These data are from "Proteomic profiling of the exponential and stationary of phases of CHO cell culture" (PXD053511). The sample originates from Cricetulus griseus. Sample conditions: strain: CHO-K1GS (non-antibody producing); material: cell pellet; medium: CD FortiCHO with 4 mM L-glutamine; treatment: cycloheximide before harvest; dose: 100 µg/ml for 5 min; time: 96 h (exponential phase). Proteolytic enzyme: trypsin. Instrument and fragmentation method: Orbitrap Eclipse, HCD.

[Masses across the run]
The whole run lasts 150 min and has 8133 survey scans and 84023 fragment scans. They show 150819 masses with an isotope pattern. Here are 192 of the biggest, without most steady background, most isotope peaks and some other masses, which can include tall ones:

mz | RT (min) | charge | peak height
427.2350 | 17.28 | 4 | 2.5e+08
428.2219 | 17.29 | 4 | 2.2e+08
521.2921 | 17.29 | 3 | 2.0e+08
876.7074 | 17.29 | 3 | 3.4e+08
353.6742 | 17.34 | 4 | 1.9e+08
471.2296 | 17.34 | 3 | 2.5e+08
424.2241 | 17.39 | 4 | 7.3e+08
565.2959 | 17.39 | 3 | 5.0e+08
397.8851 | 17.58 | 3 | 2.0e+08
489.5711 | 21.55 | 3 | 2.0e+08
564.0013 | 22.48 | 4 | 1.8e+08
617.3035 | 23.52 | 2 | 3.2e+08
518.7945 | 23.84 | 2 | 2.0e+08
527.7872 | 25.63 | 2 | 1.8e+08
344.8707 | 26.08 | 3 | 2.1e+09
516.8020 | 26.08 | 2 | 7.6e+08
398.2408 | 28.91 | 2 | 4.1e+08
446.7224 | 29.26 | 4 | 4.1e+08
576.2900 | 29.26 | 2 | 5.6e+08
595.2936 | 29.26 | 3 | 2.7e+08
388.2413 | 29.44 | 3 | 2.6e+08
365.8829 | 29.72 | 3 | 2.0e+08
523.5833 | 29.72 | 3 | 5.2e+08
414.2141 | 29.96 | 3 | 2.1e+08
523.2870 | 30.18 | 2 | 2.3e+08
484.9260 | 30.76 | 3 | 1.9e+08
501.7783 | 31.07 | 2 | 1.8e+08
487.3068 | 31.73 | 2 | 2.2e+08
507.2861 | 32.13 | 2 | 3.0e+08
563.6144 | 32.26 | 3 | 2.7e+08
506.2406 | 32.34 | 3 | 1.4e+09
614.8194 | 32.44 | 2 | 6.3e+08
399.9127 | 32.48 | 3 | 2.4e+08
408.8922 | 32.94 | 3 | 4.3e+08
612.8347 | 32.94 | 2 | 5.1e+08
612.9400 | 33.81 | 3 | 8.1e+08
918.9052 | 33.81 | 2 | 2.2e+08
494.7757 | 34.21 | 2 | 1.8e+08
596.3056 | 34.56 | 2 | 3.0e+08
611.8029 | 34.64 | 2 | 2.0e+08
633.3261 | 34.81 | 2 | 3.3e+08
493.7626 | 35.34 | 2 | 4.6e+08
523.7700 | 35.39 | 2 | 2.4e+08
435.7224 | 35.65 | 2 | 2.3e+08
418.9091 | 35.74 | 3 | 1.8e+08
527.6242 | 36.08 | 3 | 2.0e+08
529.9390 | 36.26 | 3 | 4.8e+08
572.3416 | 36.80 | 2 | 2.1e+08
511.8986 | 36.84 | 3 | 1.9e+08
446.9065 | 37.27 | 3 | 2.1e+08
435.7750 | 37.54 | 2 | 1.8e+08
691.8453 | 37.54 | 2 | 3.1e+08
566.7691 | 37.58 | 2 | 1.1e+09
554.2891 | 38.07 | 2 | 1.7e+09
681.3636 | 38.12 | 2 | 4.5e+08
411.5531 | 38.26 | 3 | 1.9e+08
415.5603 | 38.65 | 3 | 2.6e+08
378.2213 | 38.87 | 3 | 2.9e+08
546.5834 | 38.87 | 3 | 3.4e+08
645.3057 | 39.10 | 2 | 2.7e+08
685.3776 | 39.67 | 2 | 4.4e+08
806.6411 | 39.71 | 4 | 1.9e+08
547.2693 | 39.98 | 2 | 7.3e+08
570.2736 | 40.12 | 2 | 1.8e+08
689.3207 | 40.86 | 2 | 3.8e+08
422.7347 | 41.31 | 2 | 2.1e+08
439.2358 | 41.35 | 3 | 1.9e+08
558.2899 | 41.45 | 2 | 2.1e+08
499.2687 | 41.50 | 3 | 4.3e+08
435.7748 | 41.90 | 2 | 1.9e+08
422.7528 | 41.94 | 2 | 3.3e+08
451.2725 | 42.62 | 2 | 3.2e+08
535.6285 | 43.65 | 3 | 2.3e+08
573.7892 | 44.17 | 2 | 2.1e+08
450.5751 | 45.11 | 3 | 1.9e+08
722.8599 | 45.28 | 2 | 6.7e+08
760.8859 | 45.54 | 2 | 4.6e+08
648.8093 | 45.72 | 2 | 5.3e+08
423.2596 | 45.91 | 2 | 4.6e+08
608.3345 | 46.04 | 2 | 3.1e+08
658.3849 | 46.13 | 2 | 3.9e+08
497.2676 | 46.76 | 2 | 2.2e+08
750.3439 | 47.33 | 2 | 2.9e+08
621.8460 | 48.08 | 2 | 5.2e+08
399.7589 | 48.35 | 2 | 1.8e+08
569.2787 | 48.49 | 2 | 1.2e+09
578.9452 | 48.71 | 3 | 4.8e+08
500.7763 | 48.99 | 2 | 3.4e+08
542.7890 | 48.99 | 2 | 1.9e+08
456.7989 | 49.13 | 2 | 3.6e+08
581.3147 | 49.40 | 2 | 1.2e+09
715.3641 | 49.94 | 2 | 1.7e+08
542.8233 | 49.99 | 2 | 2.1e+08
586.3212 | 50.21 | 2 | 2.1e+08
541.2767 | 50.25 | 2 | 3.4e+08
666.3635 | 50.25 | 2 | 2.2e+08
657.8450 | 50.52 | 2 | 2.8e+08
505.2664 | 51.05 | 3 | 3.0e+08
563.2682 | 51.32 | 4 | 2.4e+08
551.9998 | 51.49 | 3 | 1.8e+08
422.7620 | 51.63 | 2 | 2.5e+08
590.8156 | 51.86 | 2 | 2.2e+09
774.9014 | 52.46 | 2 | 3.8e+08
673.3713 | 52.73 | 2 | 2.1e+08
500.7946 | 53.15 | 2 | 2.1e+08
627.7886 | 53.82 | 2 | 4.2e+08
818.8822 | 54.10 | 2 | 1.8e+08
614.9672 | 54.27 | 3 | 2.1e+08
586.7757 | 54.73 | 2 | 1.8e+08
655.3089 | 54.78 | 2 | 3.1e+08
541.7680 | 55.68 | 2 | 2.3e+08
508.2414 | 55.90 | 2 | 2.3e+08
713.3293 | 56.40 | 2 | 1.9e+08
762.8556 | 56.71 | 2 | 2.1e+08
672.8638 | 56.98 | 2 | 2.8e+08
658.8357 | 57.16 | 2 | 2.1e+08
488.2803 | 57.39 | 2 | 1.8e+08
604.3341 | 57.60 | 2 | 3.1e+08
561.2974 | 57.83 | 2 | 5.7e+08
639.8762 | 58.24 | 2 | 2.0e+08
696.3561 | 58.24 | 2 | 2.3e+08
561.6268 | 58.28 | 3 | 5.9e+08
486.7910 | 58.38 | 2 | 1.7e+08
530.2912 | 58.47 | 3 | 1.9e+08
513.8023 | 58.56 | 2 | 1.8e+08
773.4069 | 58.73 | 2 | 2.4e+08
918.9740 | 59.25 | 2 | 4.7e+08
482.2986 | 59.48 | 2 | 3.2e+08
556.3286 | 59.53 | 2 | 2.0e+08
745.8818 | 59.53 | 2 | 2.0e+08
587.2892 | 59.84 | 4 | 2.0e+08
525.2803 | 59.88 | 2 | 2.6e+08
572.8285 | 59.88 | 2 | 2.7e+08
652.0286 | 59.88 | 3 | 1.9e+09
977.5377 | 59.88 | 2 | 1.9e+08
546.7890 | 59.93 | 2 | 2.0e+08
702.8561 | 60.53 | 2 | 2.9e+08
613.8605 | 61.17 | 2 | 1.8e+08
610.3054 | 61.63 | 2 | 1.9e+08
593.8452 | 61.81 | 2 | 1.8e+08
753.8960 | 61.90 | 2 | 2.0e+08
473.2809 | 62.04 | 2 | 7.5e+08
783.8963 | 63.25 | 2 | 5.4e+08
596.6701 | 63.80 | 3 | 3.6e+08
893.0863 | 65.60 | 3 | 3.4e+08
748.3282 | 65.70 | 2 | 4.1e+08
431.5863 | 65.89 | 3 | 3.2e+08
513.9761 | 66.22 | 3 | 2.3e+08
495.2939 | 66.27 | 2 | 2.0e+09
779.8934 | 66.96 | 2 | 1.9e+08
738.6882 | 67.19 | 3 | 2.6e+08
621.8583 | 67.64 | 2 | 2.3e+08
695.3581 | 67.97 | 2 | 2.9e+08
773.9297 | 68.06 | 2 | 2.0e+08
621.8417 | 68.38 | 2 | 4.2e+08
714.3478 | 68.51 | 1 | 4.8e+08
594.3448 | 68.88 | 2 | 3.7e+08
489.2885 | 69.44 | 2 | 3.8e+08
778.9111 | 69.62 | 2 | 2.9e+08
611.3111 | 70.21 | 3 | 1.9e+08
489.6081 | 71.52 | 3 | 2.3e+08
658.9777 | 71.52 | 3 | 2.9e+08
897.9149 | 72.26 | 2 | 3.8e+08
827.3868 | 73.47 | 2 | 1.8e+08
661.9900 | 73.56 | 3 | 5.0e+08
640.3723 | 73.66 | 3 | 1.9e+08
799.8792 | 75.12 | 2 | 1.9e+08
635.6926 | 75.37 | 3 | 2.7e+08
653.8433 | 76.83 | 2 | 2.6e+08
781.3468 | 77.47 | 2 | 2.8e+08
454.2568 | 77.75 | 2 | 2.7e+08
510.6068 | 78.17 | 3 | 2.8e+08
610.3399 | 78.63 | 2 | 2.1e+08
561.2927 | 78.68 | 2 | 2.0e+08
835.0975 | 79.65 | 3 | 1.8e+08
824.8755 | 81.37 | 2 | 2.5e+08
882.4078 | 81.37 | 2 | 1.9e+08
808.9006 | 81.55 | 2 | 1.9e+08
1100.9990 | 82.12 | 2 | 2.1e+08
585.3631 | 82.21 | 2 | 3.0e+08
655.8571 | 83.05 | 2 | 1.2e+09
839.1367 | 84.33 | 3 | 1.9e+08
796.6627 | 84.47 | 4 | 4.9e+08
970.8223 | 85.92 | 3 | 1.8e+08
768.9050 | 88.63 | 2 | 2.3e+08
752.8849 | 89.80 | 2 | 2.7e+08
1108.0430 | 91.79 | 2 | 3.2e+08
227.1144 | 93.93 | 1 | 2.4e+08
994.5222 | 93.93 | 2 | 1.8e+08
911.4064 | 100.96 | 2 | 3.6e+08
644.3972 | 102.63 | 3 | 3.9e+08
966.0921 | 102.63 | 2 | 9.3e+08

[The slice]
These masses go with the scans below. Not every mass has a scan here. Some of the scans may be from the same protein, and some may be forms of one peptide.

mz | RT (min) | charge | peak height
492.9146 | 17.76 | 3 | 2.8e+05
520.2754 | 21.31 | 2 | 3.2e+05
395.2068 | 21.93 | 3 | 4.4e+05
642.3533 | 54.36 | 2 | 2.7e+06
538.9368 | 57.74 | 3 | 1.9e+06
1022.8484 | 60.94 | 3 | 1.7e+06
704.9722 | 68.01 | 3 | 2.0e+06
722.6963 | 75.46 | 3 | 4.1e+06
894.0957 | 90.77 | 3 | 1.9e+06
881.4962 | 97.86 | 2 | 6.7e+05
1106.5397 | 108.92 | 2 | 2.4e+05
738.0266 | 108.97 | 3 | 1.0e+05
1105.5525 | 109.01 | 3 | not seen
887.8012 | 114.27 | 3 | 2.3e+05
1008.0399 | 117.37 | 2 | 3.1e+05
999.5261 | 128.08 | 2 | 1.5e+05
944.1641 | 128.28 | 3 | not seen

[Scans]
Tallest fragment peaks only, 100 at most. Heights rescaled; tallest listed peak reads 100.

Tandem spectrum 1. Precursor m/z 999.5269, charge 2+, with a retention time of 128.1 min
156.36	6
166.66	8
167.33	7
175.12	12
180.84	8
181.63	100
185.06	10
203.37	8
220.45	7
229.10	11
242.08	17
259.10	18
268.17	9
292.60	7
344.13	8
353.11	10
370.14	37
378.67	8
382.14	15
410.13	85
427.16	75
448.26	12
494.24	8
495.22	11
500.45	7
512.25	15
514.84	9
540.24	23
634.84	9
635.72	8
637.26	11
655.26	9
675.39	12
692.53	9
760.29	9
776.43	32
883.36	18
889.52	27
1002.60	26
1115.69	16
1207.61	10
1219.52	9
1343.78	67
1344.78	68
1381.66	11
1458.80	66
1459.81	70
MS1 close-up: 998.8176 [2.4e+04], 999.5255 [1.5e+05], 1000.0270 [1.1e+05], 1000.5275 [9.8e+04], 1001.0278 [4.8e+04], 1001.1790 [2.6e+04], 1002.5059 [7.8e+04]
Assignments: 185.06: b2; 229.10: int(PM); 242.08: b3; 344.13: int(DPM); 353.11: b4-NH3; 370.14: b4; 410.13: b5-NH3; 427.16: b5; 448.26: y4; 512.25: a6; 540.24: b6; 637.26: b7-H2O; 655.26: b7; 675.39: y6; 776.43: y7; 883.36: b9; 889.52: y8; 1002.60: y9; 1115.69: y10; 1343.78: y12; 1344.78: y12 13C; 1458.80: y13; 1459.81: y13 13C
ID: SN[Ammonia-loss]GQGIDPMLLLTNLGMIK - low; alternatively SNGQ[Ammonia-loss]GIDPMLLLTNLGMIK - very low
The doubt is over which residue is modified.

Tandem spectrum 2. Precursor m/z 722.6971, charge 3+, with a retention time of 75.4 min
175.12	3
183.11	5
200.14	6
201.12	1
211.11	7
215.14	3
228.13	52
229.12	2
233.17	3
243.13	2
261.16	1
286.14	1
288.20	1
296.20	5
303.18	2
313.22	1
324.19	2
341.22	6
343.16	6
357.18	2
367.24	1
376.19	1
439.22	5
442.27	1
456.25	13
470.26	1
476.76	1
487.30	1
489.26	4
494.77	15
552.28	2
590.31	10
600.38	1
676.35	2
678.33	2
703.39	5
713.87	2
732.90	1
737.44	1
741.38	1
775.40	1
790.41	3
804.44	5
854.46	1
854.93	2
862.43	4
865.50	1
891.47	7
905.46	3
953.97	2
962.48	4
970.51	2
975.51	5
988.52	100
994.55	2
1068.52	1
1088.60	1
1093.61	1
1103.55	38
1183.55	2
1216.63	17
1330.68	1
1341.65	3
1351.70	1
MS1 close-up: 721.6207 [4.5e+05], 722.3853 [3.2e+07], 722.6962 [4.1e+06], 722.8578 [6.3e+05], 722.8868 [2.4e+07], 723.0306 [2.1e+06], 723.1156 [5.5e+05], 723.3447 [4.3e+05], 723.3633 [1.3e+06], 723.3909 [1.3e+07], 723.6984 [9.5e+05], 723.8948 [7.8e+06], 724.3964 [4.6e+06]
Assignments: 175.12: y1; 215.14: a2; 243.13: b2; 288.20: y2; 357.18: b3; 487.30: y4; 489.26: y8-NH3++; 600.38: y5; 732.90: y12++; 737.44: y6; 790.41: y13++; 854.93: y14++; 865.50: y7; 905.46: y15++; 953.97: y16-NH3++; 962.48: y16++; 994.55: y8; 1093.61: y9; 1351.70: y11
ID: LENTEDIEEVEQHIQAIR - fairly high
Probable co-eluting peptide: LNIDPSTITWQR [z=2] - 228.13: b2; 303.18: y2; 341.22: b3; 456.25: b4; 590.31: y4; 703.39: y5; 741.38: b7; 804.44: y6; 854.46: b8; 891.47: y7; 988.52: y8; 1103.55: y9; 1216.63: y10; 1330.68: y11

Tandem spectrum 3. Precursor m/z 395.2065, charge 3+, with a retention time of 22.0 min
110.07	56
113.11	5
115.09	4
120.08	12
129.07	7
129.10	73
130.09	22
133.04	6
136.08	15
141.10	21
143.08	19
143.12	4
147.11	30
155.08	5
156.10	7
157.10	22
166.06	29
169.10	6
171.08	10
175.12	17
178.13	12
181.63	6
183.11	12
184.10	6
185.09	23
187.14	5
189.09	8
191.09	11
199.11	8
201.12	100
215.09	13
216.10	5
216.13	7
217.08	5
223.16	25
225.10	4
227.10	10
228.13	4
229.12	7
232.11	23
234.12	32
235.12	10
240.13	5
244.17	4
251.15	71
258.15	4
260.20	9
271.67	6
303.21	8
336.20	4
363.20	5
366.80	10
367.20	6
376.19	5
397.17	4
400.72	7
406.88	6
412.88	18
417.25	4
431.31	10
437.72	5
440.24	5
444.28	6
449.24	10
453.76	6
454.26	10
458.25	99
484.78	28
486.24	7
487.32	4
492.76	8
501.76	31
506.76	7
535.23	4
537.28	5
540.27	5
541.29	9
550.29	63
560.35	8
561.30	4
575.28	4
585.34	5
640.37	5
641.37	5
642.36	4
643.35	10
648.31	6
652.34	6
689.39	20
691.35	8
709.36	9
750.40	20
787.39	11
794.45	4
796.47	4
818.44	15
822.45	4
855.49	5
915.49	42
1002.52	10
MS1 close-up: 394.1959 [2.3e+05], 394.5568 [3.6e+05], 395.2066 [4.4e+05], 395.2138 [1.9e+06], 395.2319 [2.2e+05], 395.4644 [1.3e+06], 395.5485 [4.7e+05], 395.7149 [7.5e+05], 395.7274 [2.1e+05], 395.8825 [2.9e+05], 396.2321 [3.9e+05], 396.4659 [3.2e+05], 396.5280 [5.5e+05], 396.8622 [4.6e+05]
Assignments: nothing assigned
ID: no peptide assigned

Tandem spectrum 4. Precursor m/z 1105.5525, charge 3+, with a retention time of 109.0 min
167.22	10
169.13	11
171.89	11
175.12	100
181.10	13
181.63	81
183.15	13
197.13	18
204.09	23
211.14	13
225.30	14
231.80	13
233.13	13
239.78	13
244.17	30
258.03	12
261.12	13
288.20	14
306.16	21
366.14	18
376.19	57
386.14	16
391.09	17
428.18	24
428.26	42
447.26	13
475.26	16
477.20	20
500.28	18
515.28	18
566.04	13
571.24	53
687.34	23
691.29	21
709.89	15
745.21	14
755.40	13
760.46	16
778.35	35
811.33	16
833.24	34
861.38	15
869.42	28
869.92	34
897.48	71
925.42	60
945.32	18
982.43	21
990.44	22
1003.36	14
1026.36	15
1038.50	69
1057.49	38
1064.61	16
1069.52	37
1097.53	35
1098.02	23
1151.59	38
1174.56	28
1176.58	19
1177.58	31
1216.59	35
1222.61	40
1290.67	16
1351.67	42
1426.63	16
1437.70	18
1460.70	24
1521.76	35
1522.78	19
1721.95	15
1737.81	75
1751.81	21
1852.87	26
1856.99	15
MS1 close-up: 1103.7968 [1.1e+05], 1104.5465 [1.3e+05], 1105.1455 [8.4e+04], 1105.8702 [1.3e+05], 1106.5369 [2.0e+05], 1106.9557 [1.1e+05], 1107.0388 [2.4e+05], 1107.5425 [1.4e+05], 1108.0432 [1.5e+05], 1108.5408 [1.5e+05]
Assignments: 175.12: y1; 197.13: b2-CH4SO; 233.13: a2; 261.12: b2; 306.16: y2; 477.20: int(PYTD); 515.28: int(EKEK); 778.35: y7; 925.42: y8; 1038.50: y9; 1097.53: y20-H2O++; 1098.02: y20-NH3++; 1151.59: y10; 1222.61: y11; 1351.67: y12; 1521.76: y14; 1751.81: y16; 1852.87: y17
ID: LM[Oxidation]N[Deamidated]VIEKEKVPYTDDGLEAIIFTAQGDMR at M+1 - fairly high

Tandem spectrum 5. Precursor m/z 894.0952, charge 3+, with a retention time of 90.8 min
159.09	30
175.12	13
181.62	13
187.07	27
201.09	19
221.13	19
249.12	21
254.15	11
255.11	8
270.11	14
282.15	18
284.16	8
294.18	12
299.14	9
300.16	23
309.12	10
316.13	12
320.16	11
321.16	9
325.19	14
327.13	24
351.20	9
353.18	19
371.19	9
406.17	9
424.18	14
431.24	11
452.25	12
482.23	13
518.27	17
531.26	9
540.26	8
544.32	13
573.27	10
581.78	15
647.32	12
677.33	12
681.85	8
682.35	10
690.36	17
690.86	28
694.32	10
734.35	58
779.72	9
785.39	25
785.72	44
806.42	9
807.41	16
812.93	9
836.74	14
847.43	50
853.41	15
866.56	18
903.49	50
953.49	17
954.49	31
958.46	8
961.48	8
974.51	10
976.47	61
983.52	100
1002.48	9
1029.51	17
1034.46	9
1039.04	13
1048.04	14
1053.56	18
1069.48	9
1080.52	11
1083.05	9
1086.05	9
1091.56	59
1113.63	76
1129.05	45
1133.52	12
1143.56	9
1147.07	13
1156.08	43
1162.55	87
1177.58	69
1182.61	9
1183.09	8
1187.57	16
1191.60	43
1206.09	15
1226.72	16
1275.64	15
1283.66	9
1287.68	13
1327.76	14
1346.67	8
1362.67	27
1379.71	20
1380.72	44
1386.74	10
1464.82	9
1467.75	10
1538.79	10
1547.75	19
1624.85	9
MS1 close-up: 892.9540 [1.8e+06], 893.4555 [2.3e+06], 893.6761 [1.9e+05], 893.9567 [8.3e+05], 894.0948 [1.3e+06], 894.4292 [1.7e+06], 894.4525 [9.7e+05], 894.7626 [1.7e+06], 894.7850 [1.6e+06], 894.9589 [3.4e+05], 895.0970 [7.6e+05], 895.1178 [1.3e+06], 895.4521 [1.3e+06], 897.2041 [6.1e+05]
Assignments: 159.09: W immonium; 254.15: int(PGV); 270.11: b3; 294.18: y2; 299.14: a4; 309.12: b4-H2O; 327.13: b4; 351.20: int(PPGV); 406.17: b5-H2O; 424.18: b5; 431.24: y3; 518.27: y4; 573.27: y9-NH3++; 581.78: y9++; 647.32: y5; 677.33: b8; 734.35: y6; 836.74: y23+++; 847.43: y7; 958.46: y8-H2O; 976.47: y8; 1002.48: y17++; 1034.46: b11; 1080.52: y19++; 1129.05: y20++; 1133.52: b12; 1162.55: y9; 1177.58: y21++; 1206.09: y22++; 1275.64: y10; 1362.67: y11; 1547.75: y13
ID: DGPGPPGVNENVGQSLWEISESHFK - high
Probable co-eluting peptide: EGLAESEPMIC[Carbamidomethyl]HTLPLPEGFQVVK [z=3] - 187.07: b2; 300.16: b3; 371.19: b4; 903.49: y8; 1113.63: y10; 1226.72: y11; 1327.76: y12; 1464.82: y13; 1624.85: y14

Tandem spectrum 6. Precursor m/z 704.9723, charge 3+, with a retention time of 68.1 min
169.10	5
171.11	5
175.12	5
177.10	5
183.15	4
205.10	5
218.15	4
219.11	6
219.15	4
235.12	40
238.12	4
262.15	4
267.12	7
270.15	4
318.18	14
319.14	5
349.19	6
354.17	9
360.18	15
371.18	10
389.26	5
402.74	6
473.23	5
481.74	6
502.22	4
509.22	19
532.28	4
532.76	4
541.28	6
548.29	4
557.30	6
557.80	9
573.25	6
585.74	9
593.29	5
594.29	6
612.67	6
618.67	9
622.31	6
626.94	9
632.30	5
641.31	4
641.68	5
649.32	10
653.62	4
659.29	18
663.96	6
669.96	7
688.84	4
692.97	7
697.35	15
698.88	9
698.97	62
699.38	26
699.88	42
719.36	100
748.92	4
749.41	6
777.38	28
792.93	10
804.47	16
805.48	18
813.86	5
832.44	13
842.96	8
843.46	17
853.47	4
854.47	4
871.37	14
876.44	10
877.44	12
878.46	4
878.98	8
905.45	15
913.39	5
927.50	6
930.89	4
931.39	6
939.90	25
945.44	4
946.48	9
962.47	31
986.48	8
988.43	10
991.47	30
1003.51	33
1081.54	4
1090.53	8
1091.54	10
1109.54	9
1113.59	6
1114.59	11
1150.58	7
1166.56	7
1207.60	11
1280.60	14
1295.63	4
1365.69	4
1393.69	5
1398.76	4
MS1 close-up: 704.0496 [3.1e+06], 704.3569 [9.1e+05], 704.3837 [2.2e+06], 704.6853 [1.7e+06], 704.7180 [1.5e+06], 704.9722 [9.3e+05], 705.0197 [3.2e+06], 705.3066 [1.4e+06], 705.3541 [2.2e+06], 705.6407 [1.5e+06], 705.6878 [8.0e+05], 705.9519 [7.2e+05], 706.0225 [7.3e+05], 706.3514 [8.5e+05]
Assignments: nothing assigned
ID: unknown
Seems to contain ions of: IDRYTQQGFGNLPIC[Carbamidomethyl]MAK [z=3] - 218.15: y2; 349.19: y3; 509.22: y4; 548.29: b4; 622.31: y5; 719.36: y6; 832.44: y7; 905.45: b7; 946.48: y8; 962.47: b8; 1003.51: y9; 1109.54: b9; 1150.58: y10; 1166.56: b10; 1207.60: y11; 1280.60: b11; 1393.69: b12

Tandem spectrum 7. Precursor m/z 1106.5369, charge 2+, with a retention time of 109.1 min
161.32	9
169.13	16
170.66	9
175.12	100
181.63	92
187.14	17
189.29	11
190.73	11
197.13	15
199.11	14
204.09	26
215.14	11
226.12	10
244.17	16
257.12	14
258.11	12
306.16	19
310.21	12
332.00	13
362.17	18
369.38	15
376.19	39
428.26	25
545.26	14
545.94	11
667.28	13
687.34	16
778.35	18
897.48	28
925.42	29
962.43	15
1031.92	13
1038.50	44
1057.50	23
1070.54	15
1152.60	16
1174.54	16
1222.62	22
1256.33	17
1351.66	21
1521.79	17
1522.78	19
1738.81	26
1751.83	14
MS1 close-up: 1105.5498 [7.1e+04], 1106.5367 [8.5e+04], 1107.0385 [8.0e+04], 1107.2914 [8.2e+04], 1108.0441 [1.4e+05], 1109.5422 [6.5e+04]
Assignments: 169.13: a2; 175.12: y1; 197.13: b2; 257.12: int(AQG); 306.16: y2; 362.17: int(PYT); 778.35: y7; 925.42: y8; 1038.50: y9; 1222.62: y11; 1351.66: y12; 1521.79: y14; 1751.83: y16
ID: VPYTDDGLEAIIFTAQGDMR - high

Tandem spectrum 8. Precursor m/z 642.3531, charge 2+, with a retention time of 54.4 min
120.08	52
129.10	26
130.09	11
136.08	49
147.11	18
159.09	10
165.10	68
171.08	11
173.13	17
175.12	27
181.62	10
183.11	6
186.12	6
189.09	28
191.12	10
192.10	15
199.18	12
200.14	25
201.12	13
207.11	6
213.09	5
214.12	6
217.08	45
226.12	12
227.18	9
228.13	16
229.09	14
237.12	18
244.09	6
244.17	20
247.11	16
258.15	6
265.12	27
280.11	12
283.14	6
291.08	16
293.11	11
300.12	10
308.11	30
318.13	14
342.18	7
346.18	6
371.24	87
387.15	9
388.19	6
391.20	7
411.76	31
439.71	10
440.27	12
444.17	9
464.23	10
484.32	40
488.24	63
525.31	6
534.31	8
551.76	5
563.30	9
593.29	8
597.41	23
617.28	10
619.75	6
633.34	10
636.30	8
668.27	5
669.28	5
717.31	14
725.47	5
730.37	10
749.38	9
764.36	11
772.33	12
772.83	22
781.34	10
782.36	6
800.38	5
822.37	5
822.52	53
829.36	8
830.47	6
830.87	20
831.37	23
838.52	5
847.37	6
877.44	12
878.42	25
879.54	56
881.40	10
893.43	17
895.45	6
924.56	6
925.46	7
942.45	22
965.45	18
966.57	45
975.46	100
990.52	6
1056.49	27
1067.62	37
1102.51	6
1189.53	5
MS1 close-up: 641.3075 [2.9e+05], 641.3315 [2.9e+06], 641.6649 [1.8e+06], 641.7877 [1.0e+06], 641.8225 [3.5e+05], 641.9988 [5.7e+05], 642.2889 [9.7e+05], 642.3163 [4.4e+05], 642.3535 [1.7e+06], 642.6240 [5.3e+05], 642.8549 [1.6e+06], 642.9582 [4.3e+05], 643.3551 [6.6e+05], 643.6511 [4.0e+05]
Assignments: 175.12: y1; 189.09: a2; 217.08: b2; 283.14: int(GPQ); 300.12: b3-H2O; 318.13: b3; 371.24: y3; 387.15: b4-H2O; 411.76: y7++; 440.27: y8++; 444.17: b5-H2O; 484.32: y4; 525.31: y10-H2O++; 534.31: y10++; 597.41: y5; 633.34: prec-H2O++; 669.28: b7-H2O; 725.47: y6; 782.36: b8-H2O; 800.38: b8; 822.52: y7; 879.54: y8; 895.45: b9-H2O; 966.57: y9; 1067.62: y10
ID: SETSGPQLLPVR - high
Probable co-eluting peptide: EYLLQYNDPK [z=2] - 147.11: y1; 244.17: y2; 293.11: b2; 636.30: y5; 764.36: y6; 877.44: y7; 990.52: y8

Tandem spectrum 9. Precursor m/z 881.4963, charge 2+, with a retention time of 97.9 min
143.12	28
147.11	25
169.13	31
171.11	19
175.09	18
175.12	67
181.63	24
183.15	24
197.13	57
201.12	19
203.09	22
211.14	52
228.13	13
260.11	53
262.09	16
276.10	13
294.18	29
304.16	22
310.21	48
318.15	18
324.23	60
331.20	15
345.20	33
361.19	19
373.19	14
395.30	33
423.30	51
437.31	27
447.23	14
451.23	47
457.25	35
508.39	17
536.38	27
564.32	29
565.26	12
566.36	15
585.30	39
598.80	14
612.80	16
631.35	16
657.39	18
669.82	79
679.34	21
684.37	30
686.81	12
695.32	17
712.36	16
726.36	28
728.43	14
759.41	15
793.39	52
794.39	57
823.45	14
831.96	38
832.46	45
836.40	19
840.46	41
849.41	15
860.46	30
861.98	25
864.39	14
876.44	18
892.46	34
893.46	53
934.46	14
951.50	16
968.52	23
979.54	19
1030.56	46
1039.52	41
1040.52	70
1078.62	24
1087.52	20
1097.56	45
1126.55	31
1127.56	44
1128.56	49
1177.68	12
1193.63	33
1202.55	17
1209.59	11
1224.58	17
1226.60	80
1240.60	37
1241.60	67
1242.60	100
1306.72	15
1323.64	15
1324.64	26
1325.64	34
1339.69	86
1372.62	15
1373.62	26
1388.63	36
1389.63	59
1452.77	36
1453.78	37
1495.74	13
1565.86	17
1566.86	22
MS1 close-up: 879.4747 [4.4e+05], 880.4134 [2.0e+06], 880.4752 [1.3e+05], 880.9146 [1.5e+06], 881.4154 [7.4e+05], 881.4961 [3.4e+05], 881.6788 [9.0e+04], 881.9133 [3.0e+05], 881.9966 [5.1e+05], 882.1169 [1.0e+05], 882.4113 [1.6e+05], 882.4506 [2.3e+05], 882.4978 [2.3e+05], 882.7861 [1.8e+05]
Assignments: 147.11: y1; 169.13: a2; 197.13: b2; 294.18: y2; 310.21: b3; 324.23: int(PLL); 395.30: a4; 423.30: b4; 437.31: int(PLLL); 457.25: y3; 508.39: a5; 536.38: b5; 566.36: int(PLLLE); 585.30: y4; 684.37: y5; 823.45: y14-NH3++; 831.96: y14++; 832.46: y14++ 13C; 840.46: y7; 951.50: y8-NH3; 968.52: y8; 979.54: b9; 1078.62: b10; 1097.56: y9; 1177.68: b11; 1209.59: y10-NH3; 1226.60: y10; 1339.69: y11; 1452.77: y12; 1453.78: y12 13C; 1565.86: y13; 1566.86: y13 13C
ID: VPLLLEEQGVVQYFK - high

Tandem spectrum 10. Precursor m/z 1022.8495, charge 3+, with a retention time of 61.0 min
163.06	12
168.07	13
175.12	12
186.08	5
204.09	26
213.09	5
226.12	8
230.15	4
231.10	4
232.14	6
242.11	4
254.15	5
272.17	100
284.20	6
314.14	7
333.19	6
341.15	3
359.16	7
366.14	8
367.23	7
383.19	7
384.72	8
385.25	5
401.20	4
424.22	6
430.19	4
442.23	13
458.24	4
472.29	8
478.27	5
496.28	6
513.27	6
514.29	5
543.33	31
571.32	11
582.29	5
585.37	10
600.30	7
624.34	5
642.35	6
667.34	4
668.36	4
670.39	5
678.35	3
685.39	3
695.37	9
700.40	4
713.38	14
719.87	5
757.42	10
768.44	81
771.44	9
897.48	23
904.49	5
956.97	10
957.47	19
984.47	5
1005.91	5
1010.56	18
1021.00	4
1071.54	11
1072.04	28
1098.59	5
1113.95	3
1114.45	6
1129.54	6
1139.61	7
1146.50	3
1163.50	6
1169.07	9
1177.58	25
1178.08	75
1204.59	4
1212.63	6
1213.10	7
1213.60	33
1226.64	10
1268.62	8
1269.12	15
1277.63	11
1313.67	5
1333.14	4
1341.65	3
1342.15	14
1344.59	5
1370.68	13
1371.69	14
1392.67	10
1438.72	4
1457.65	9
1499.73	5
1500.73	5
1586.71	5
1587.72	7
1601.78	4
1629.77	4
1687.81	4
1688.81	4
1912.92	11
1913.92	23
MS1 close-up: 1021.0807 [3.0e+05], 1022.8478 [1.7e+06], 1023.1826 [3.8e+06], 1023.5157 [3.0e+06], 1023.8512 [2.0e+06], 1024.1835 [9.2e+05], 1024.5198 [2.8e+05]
Assignments: 175.12: y1; 226.12: int(PGA); 232.14: y2; 284.20: b3; 314.14: int(PDT); 333.19: y3; 341.15: int(TEQ-H2O); 359.16: int(TEQ); 367.23: b4-H2O; 384.72: y7++; 385.25: b4; 401.20: int(GLTE); 430.19: int(TEQA); 442.23: int(PDTK); 496.28: b5-H2O; 514.29: b5; 543.33: y5; 624.34: b6-H2O; 642.35: b6; 685.39: a7; 695.37: b7-H2O; 713.38: b7; 768.44: y7; 897.48: y8; 956.97: y19++; 957.47: y19++ 13C; 1010.56: y9; 1071.54: y21++; 1072.04: y21++ 13C; 1139.61: y10; 1169.07: y23-NH3++; 1177.58: y23++; 1204.59: y24-NH3++; 1213.10: y24++; 1226.64: y11; 1268.62: y25-NH3++; 1269.12: y25-NH3++ 13C; 1313.67: y12; 1333.14: y26-NH3++; 1341.65: y26++; 1370.68: y13; 1371.69: y13 13C; 1499.73: y14; 1500.73: y14 13C; 1687.81: y16; 1688.81: y16 13C; 1912.92: y19; 1913.92: y19 13C
ID: LGLTEQAPDTKPGASTEGSSELEPQPLTGR - high

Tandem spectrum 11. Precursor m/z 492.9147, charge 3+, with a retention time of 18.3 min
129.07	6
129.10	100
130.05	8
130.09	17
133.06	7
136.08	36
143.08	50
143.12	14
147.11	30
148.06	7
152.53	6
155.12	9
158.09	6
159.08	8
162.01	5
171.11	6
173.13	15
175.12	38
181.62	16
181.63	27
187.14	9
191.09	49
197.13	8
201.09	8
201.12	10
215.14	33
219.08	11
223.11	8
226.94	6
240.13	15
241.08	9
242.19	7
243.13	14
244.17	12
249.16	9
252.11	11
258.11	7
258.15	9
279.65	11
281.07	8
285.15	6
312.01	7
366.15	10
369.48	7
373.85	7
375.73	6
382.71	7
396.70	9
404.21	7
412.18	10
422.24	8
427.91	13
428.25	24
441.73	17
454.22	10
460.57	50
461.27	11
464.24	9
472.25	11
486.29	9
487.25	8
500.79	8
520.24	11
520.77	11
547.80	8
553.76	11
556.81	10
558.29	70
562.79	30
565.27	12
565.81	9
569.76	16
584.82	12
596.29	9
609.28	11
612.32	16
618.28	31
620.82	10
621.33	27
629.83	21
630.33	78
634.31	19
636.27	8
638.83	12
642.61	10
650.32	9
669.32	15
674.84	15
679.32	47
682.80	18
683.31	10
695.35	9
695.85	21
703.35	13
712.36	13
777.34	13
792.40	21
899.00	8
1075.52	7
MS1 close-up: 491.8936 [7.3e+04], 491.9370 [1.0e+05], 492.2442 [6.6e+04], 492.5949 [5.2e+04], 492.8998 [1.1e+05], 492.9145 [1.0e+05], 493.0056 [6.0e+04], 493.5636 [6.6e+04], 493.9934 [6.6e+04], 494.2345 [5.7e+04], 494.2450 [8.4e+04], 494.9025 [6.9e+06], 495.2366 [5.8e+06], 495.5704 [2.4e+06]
Assignments: nothing assigned
ID: unknown

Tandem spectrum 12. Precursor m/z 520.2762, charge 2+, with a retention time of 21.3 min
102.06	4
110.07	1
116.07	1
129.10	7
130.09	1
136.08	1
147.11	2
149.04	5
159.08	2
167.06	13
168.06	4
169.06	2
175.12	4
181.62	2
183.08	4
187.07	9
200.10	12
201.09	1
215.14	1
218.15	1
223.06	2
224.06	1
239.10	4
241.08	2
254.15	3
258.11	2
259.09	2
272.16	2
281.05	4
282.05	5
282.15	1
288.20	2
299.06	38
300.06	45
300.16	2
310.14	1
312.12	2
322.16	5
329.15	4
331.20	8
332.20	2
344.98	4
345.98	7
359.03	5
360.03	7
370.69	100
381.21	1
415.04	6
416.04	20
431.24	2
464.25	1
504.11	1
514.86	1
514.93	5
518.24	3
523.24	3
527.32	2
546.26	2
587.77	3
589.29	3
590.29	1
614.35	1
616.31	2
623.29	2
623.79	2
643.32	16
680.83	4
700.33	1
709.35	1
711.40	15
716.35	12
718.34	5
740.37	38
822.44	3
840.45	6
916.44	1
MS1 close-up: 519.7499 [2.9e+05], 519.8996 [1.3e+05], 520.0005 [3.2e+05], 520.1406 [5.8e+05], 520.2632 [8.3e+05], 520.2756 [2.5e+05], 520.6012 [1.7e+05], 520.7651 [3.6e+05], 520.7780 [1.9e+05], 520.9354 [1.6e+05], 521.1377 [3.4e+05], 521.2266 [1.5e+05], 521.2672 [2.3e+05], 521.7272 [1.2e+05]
Assignments: 102.06: E immonium; 129.10: y1-H2O; 130.09: y1-NH3; 147.11: y1; 183.08: b2-NH3; 200.10: b2; 312.12: b3-NH3; 329.15: b3; 331.20: y3; 527.32: y5; 614.35: y6; 709.35: b7; 711.40: y7; 822.44: y8-H2O; 840.45: y8
ID: AQEPSPVPSK - fairly high
Probable co-eluting peptide: KKEENSAEEEALEEQNAK [z=4] - 218.15: y2; 332.20: y3; 589.29: y5; 718.34: y6; 916.44: b8

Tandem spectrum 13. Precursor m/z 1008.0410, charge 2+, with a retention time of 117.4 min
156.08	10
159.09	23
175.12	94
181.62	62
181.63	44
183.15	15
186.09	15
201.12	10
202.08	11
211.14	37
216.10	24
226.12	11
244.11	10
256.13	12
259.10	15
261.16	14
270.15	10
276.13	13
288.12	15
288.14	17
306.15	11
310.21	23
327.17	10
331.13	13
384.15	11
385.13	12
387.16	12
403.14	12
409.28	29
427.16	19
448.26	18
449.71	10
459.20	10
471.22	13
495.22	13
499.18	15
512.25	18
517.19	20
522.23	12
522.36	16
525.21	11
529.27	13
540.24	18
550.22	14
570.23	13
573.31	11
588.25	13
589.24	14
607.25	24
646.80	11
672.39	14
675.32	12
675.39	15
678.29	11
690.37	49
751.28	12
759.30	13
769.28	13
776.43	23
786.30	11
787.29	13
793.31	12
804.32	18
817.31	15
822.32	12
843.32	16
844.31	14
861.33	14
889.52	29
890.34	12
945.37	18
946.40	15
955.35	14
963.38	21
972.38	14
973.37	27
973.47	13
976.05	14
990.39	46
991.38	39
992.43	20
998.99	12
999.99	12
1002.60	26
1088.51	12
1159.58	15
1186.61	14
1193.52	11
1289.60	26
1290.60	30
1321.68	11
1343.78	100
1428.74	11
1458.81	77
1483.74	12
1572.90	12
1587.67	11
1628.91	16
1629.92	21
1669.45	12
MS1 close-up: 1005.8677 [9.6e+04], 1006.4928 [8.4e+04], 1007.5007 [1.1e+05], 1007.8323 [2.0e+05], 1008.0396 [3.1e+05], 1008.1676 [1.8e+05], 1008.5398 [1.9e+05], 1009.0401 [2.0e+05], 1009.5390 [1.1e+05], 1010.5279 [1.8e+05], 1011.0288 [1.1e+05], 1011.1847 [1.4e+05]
Assignments: 202.08: b2; 259.10: b3; 387.16: b4; 427.16: b5-NH3; 448.26: y4; 540.24: b6-NH3; 672.39: y12++; 675.39: y6; 776.43: y7; 889.52: y8; 1002.60: y9; 1343.78: y12; 1458.81: y13; 1628.91: y15; 1629.92: y15 13C
ID: SNGQGIDPMLLLTNLGMIK - high

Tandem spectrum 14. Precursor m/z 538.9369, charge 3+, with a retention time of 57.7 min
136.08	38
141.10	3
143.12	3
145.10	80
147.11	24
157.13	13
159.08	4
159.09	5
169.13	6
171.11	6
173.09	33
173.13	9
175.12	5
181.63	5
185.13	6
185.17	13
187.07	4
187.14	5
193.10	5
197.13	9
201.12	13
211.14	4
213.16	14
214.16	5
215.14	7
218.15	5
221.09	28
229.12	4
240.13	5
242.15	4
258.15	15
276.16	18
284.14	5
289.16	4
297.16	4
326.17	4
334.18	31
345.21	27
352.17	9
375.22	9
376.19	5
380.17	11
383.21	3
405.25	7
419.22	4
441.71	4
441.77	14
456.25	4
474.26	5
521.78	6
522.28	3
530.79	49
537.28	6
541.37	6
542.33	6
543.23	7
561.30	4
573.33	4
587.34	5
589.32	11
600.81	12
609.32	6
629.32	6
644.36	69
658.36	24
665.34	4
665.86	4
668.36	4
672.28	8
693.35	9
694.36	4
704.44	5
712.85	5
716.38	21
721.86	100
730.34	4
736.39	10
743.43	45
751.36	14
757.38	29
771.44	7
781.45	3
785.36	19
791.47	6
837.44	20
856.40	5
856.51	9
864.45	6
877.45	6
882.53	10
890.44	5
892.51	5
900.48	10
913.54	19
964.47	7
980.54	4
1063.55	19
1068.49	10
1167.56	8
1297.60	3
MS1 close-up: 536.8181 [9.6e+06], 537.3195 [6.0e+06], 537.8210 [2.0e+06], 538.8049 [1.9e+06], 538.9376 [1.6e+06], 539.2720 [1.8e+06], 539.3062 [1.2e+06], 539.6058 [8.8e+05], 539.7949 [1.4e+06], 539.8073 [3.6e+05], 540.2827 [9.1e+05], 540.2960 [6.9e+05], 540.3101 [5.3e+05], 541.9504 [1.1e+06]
Assignments: 136.08: Y immonium; 145.10: a2; 147.11: y1; 159.09: W immonium; 173.09: b2; 258.15: y2-H2O; 276.16: y2; 375.22: y3; 383.21: int(PWV); 561.30: y4; 600.81: y9++; 629.32: y10++; 658.36: y5; 693.35: y12++; 712.85: y13-H2O++; 721.86: y13++; 757.38: y14++; 771.44: y6; 900.48: y7; 1063.55: y8
ID: TAGGAGHYELPWVEK - high
Probable co-eluting peptide: YGLVGLEPTK [z=2] - 221.09: b2; 334.18: b3; 345.21: y3; 474.26: y4; 587.34: y5; 644.36: y6; 743.43: y7; 856.51: y8; 913.54: y9

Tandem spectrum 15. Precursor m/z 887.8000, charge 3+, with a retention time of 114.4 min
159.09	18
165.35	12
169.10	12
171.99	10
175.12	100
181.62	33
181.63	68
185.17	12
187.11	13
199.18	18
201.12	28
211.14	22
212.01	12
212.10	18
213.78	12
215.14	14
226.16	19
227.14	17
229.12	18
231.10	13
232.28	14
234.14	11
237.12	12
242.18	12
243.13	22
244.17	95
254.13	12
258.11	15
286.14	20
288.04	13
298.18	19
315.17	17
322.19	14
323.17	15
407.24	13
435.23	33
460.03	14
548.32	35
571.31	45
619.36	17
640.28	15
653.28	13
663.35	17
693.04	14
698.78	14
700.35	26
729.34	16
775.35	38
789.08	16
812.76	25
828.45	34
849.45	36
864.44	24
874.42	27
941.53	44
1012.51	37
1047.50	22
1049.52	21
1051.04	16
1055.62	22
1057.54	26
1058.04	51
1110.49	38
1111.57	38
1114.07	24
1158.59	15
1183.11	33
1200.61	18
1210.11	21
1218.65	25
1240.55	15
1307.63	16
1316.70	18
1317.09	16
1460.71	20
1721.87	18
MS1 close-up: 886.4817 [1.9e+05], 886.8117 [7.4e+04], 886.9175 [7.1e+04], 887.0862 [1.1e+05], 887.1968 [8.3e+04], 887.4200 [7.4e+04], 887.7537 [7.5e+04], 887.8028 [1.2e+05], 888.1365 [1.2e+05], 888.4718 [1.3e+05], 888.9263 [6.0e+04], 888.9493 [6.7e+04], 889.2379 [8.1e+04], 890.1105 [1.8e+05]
Assignments: 187.11: y3++; 226.16: y2-H2O; 227.14: b2; 229.12: y4-NH3++; 244.17: y2; 298.18: b3; 322.19: int(IAH); 407.24: a4; 435.23: b4; 548.32: b5; 571.31: y5; 619.36: b6; 700.35: y6; 828.45: y7; 849.45: b8; 941.53: y8; 1012.51: b9; 1057.54: y18++; 1058.04: y18++ 13C; 1111.57: b10; 1114.07: y19++; 1200.61: b21-H2O++; 1460.71: b13
ID: [Acetyl]-AIAHLATEYVFSDFLLKEPTEPK - high

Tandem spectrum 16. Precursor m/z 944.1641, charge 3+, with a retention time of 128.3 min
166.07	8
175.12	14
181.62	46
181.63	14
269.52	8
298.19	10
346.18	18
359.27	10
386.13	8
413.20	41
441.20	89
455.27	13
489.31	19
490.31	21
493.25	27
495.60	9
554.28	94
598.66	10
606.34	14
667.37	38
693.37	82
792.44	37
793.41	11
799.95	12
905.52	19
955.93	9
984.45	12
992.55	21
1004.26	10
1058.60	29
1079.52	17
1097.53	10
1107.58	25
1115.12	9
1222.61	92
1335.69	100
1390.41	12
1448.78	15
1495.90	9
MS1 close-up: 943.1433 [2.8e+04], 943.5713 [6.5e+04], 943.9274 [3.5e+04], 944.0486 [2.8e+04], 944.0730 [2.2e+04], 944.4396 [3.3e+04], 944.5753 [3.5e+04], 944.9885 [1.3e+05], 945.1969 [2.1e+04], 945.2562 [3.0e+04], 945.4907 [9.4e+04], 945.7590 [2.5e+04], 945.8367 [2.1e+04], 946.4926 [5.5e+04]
Assignments: nothing assigned
ID: none found

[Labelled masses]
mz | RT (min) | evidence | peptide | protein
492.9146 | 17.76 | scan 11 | no label | -
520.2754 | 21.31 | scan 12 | AQEPSPVPSK | Rfc2
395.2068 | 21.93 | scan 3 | no label | -
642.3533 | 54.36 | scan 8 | SETSGPQLLPVR | Nadk2
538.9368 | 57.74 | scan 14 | TAGGAGHYELPWVEK | Rfc2
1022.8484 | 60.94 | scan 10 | LGLTEQAPDTKPGASTEGSSELEPQPLTGR | Terf2ip
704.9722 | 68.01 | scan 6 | no label | -
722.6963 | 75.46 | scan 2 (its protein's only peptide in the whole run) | LENTEDIEEVEQHIQAIR | Lmbrd1 (rests on one peptide)
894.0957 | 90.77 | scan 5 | DGPGPPGVNENVGQSLWEISESHFK | Panx1
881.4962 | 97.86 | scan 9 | VPLLLEEQGVVQYFK | Ctps2
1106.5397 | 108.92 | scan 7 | VPYTDDGLEAIIFTAQGDMR | Rfc2
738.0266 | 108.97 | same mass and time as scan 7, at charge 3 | VPYTDDGLEAIIFTAQGDMR | Rfc2
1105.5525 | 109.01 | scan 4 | LM[Oxidation]N[Deamidated]VIEKEKVPYTDDGLEAIIFTAQGDMR at M+1 | Rfc2
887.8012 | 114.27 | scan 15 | [Acetyl]-AIAHLATEYVFSDFLLKEPTEPK | Panx1
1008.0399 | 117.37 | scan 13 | SNGQGIDPMLLLTNLGMIK | Panx1
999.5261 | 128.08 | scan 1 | SN[Ammonia-loss]GQGIDPMLLLTNLGMIK (uncertain) | Panx1, if the peptide is right
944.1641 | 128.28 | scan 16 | no label | -

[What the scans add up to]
- Scans 4, 7, 12 and 14: 4 peptides of Replication factor C subunit 2 (Rfc2, A0A9J7JIC1). These scans cover residues 15-39 and 214-242 of its 392 residues.
- Scans 5, 13 and 15: 3 peptides of Pannexin (Panx1, G3HSP2). These scans cover residues 2-24, 167-191 and 355-373 of its 426 residues. Scan 1 may belong here too.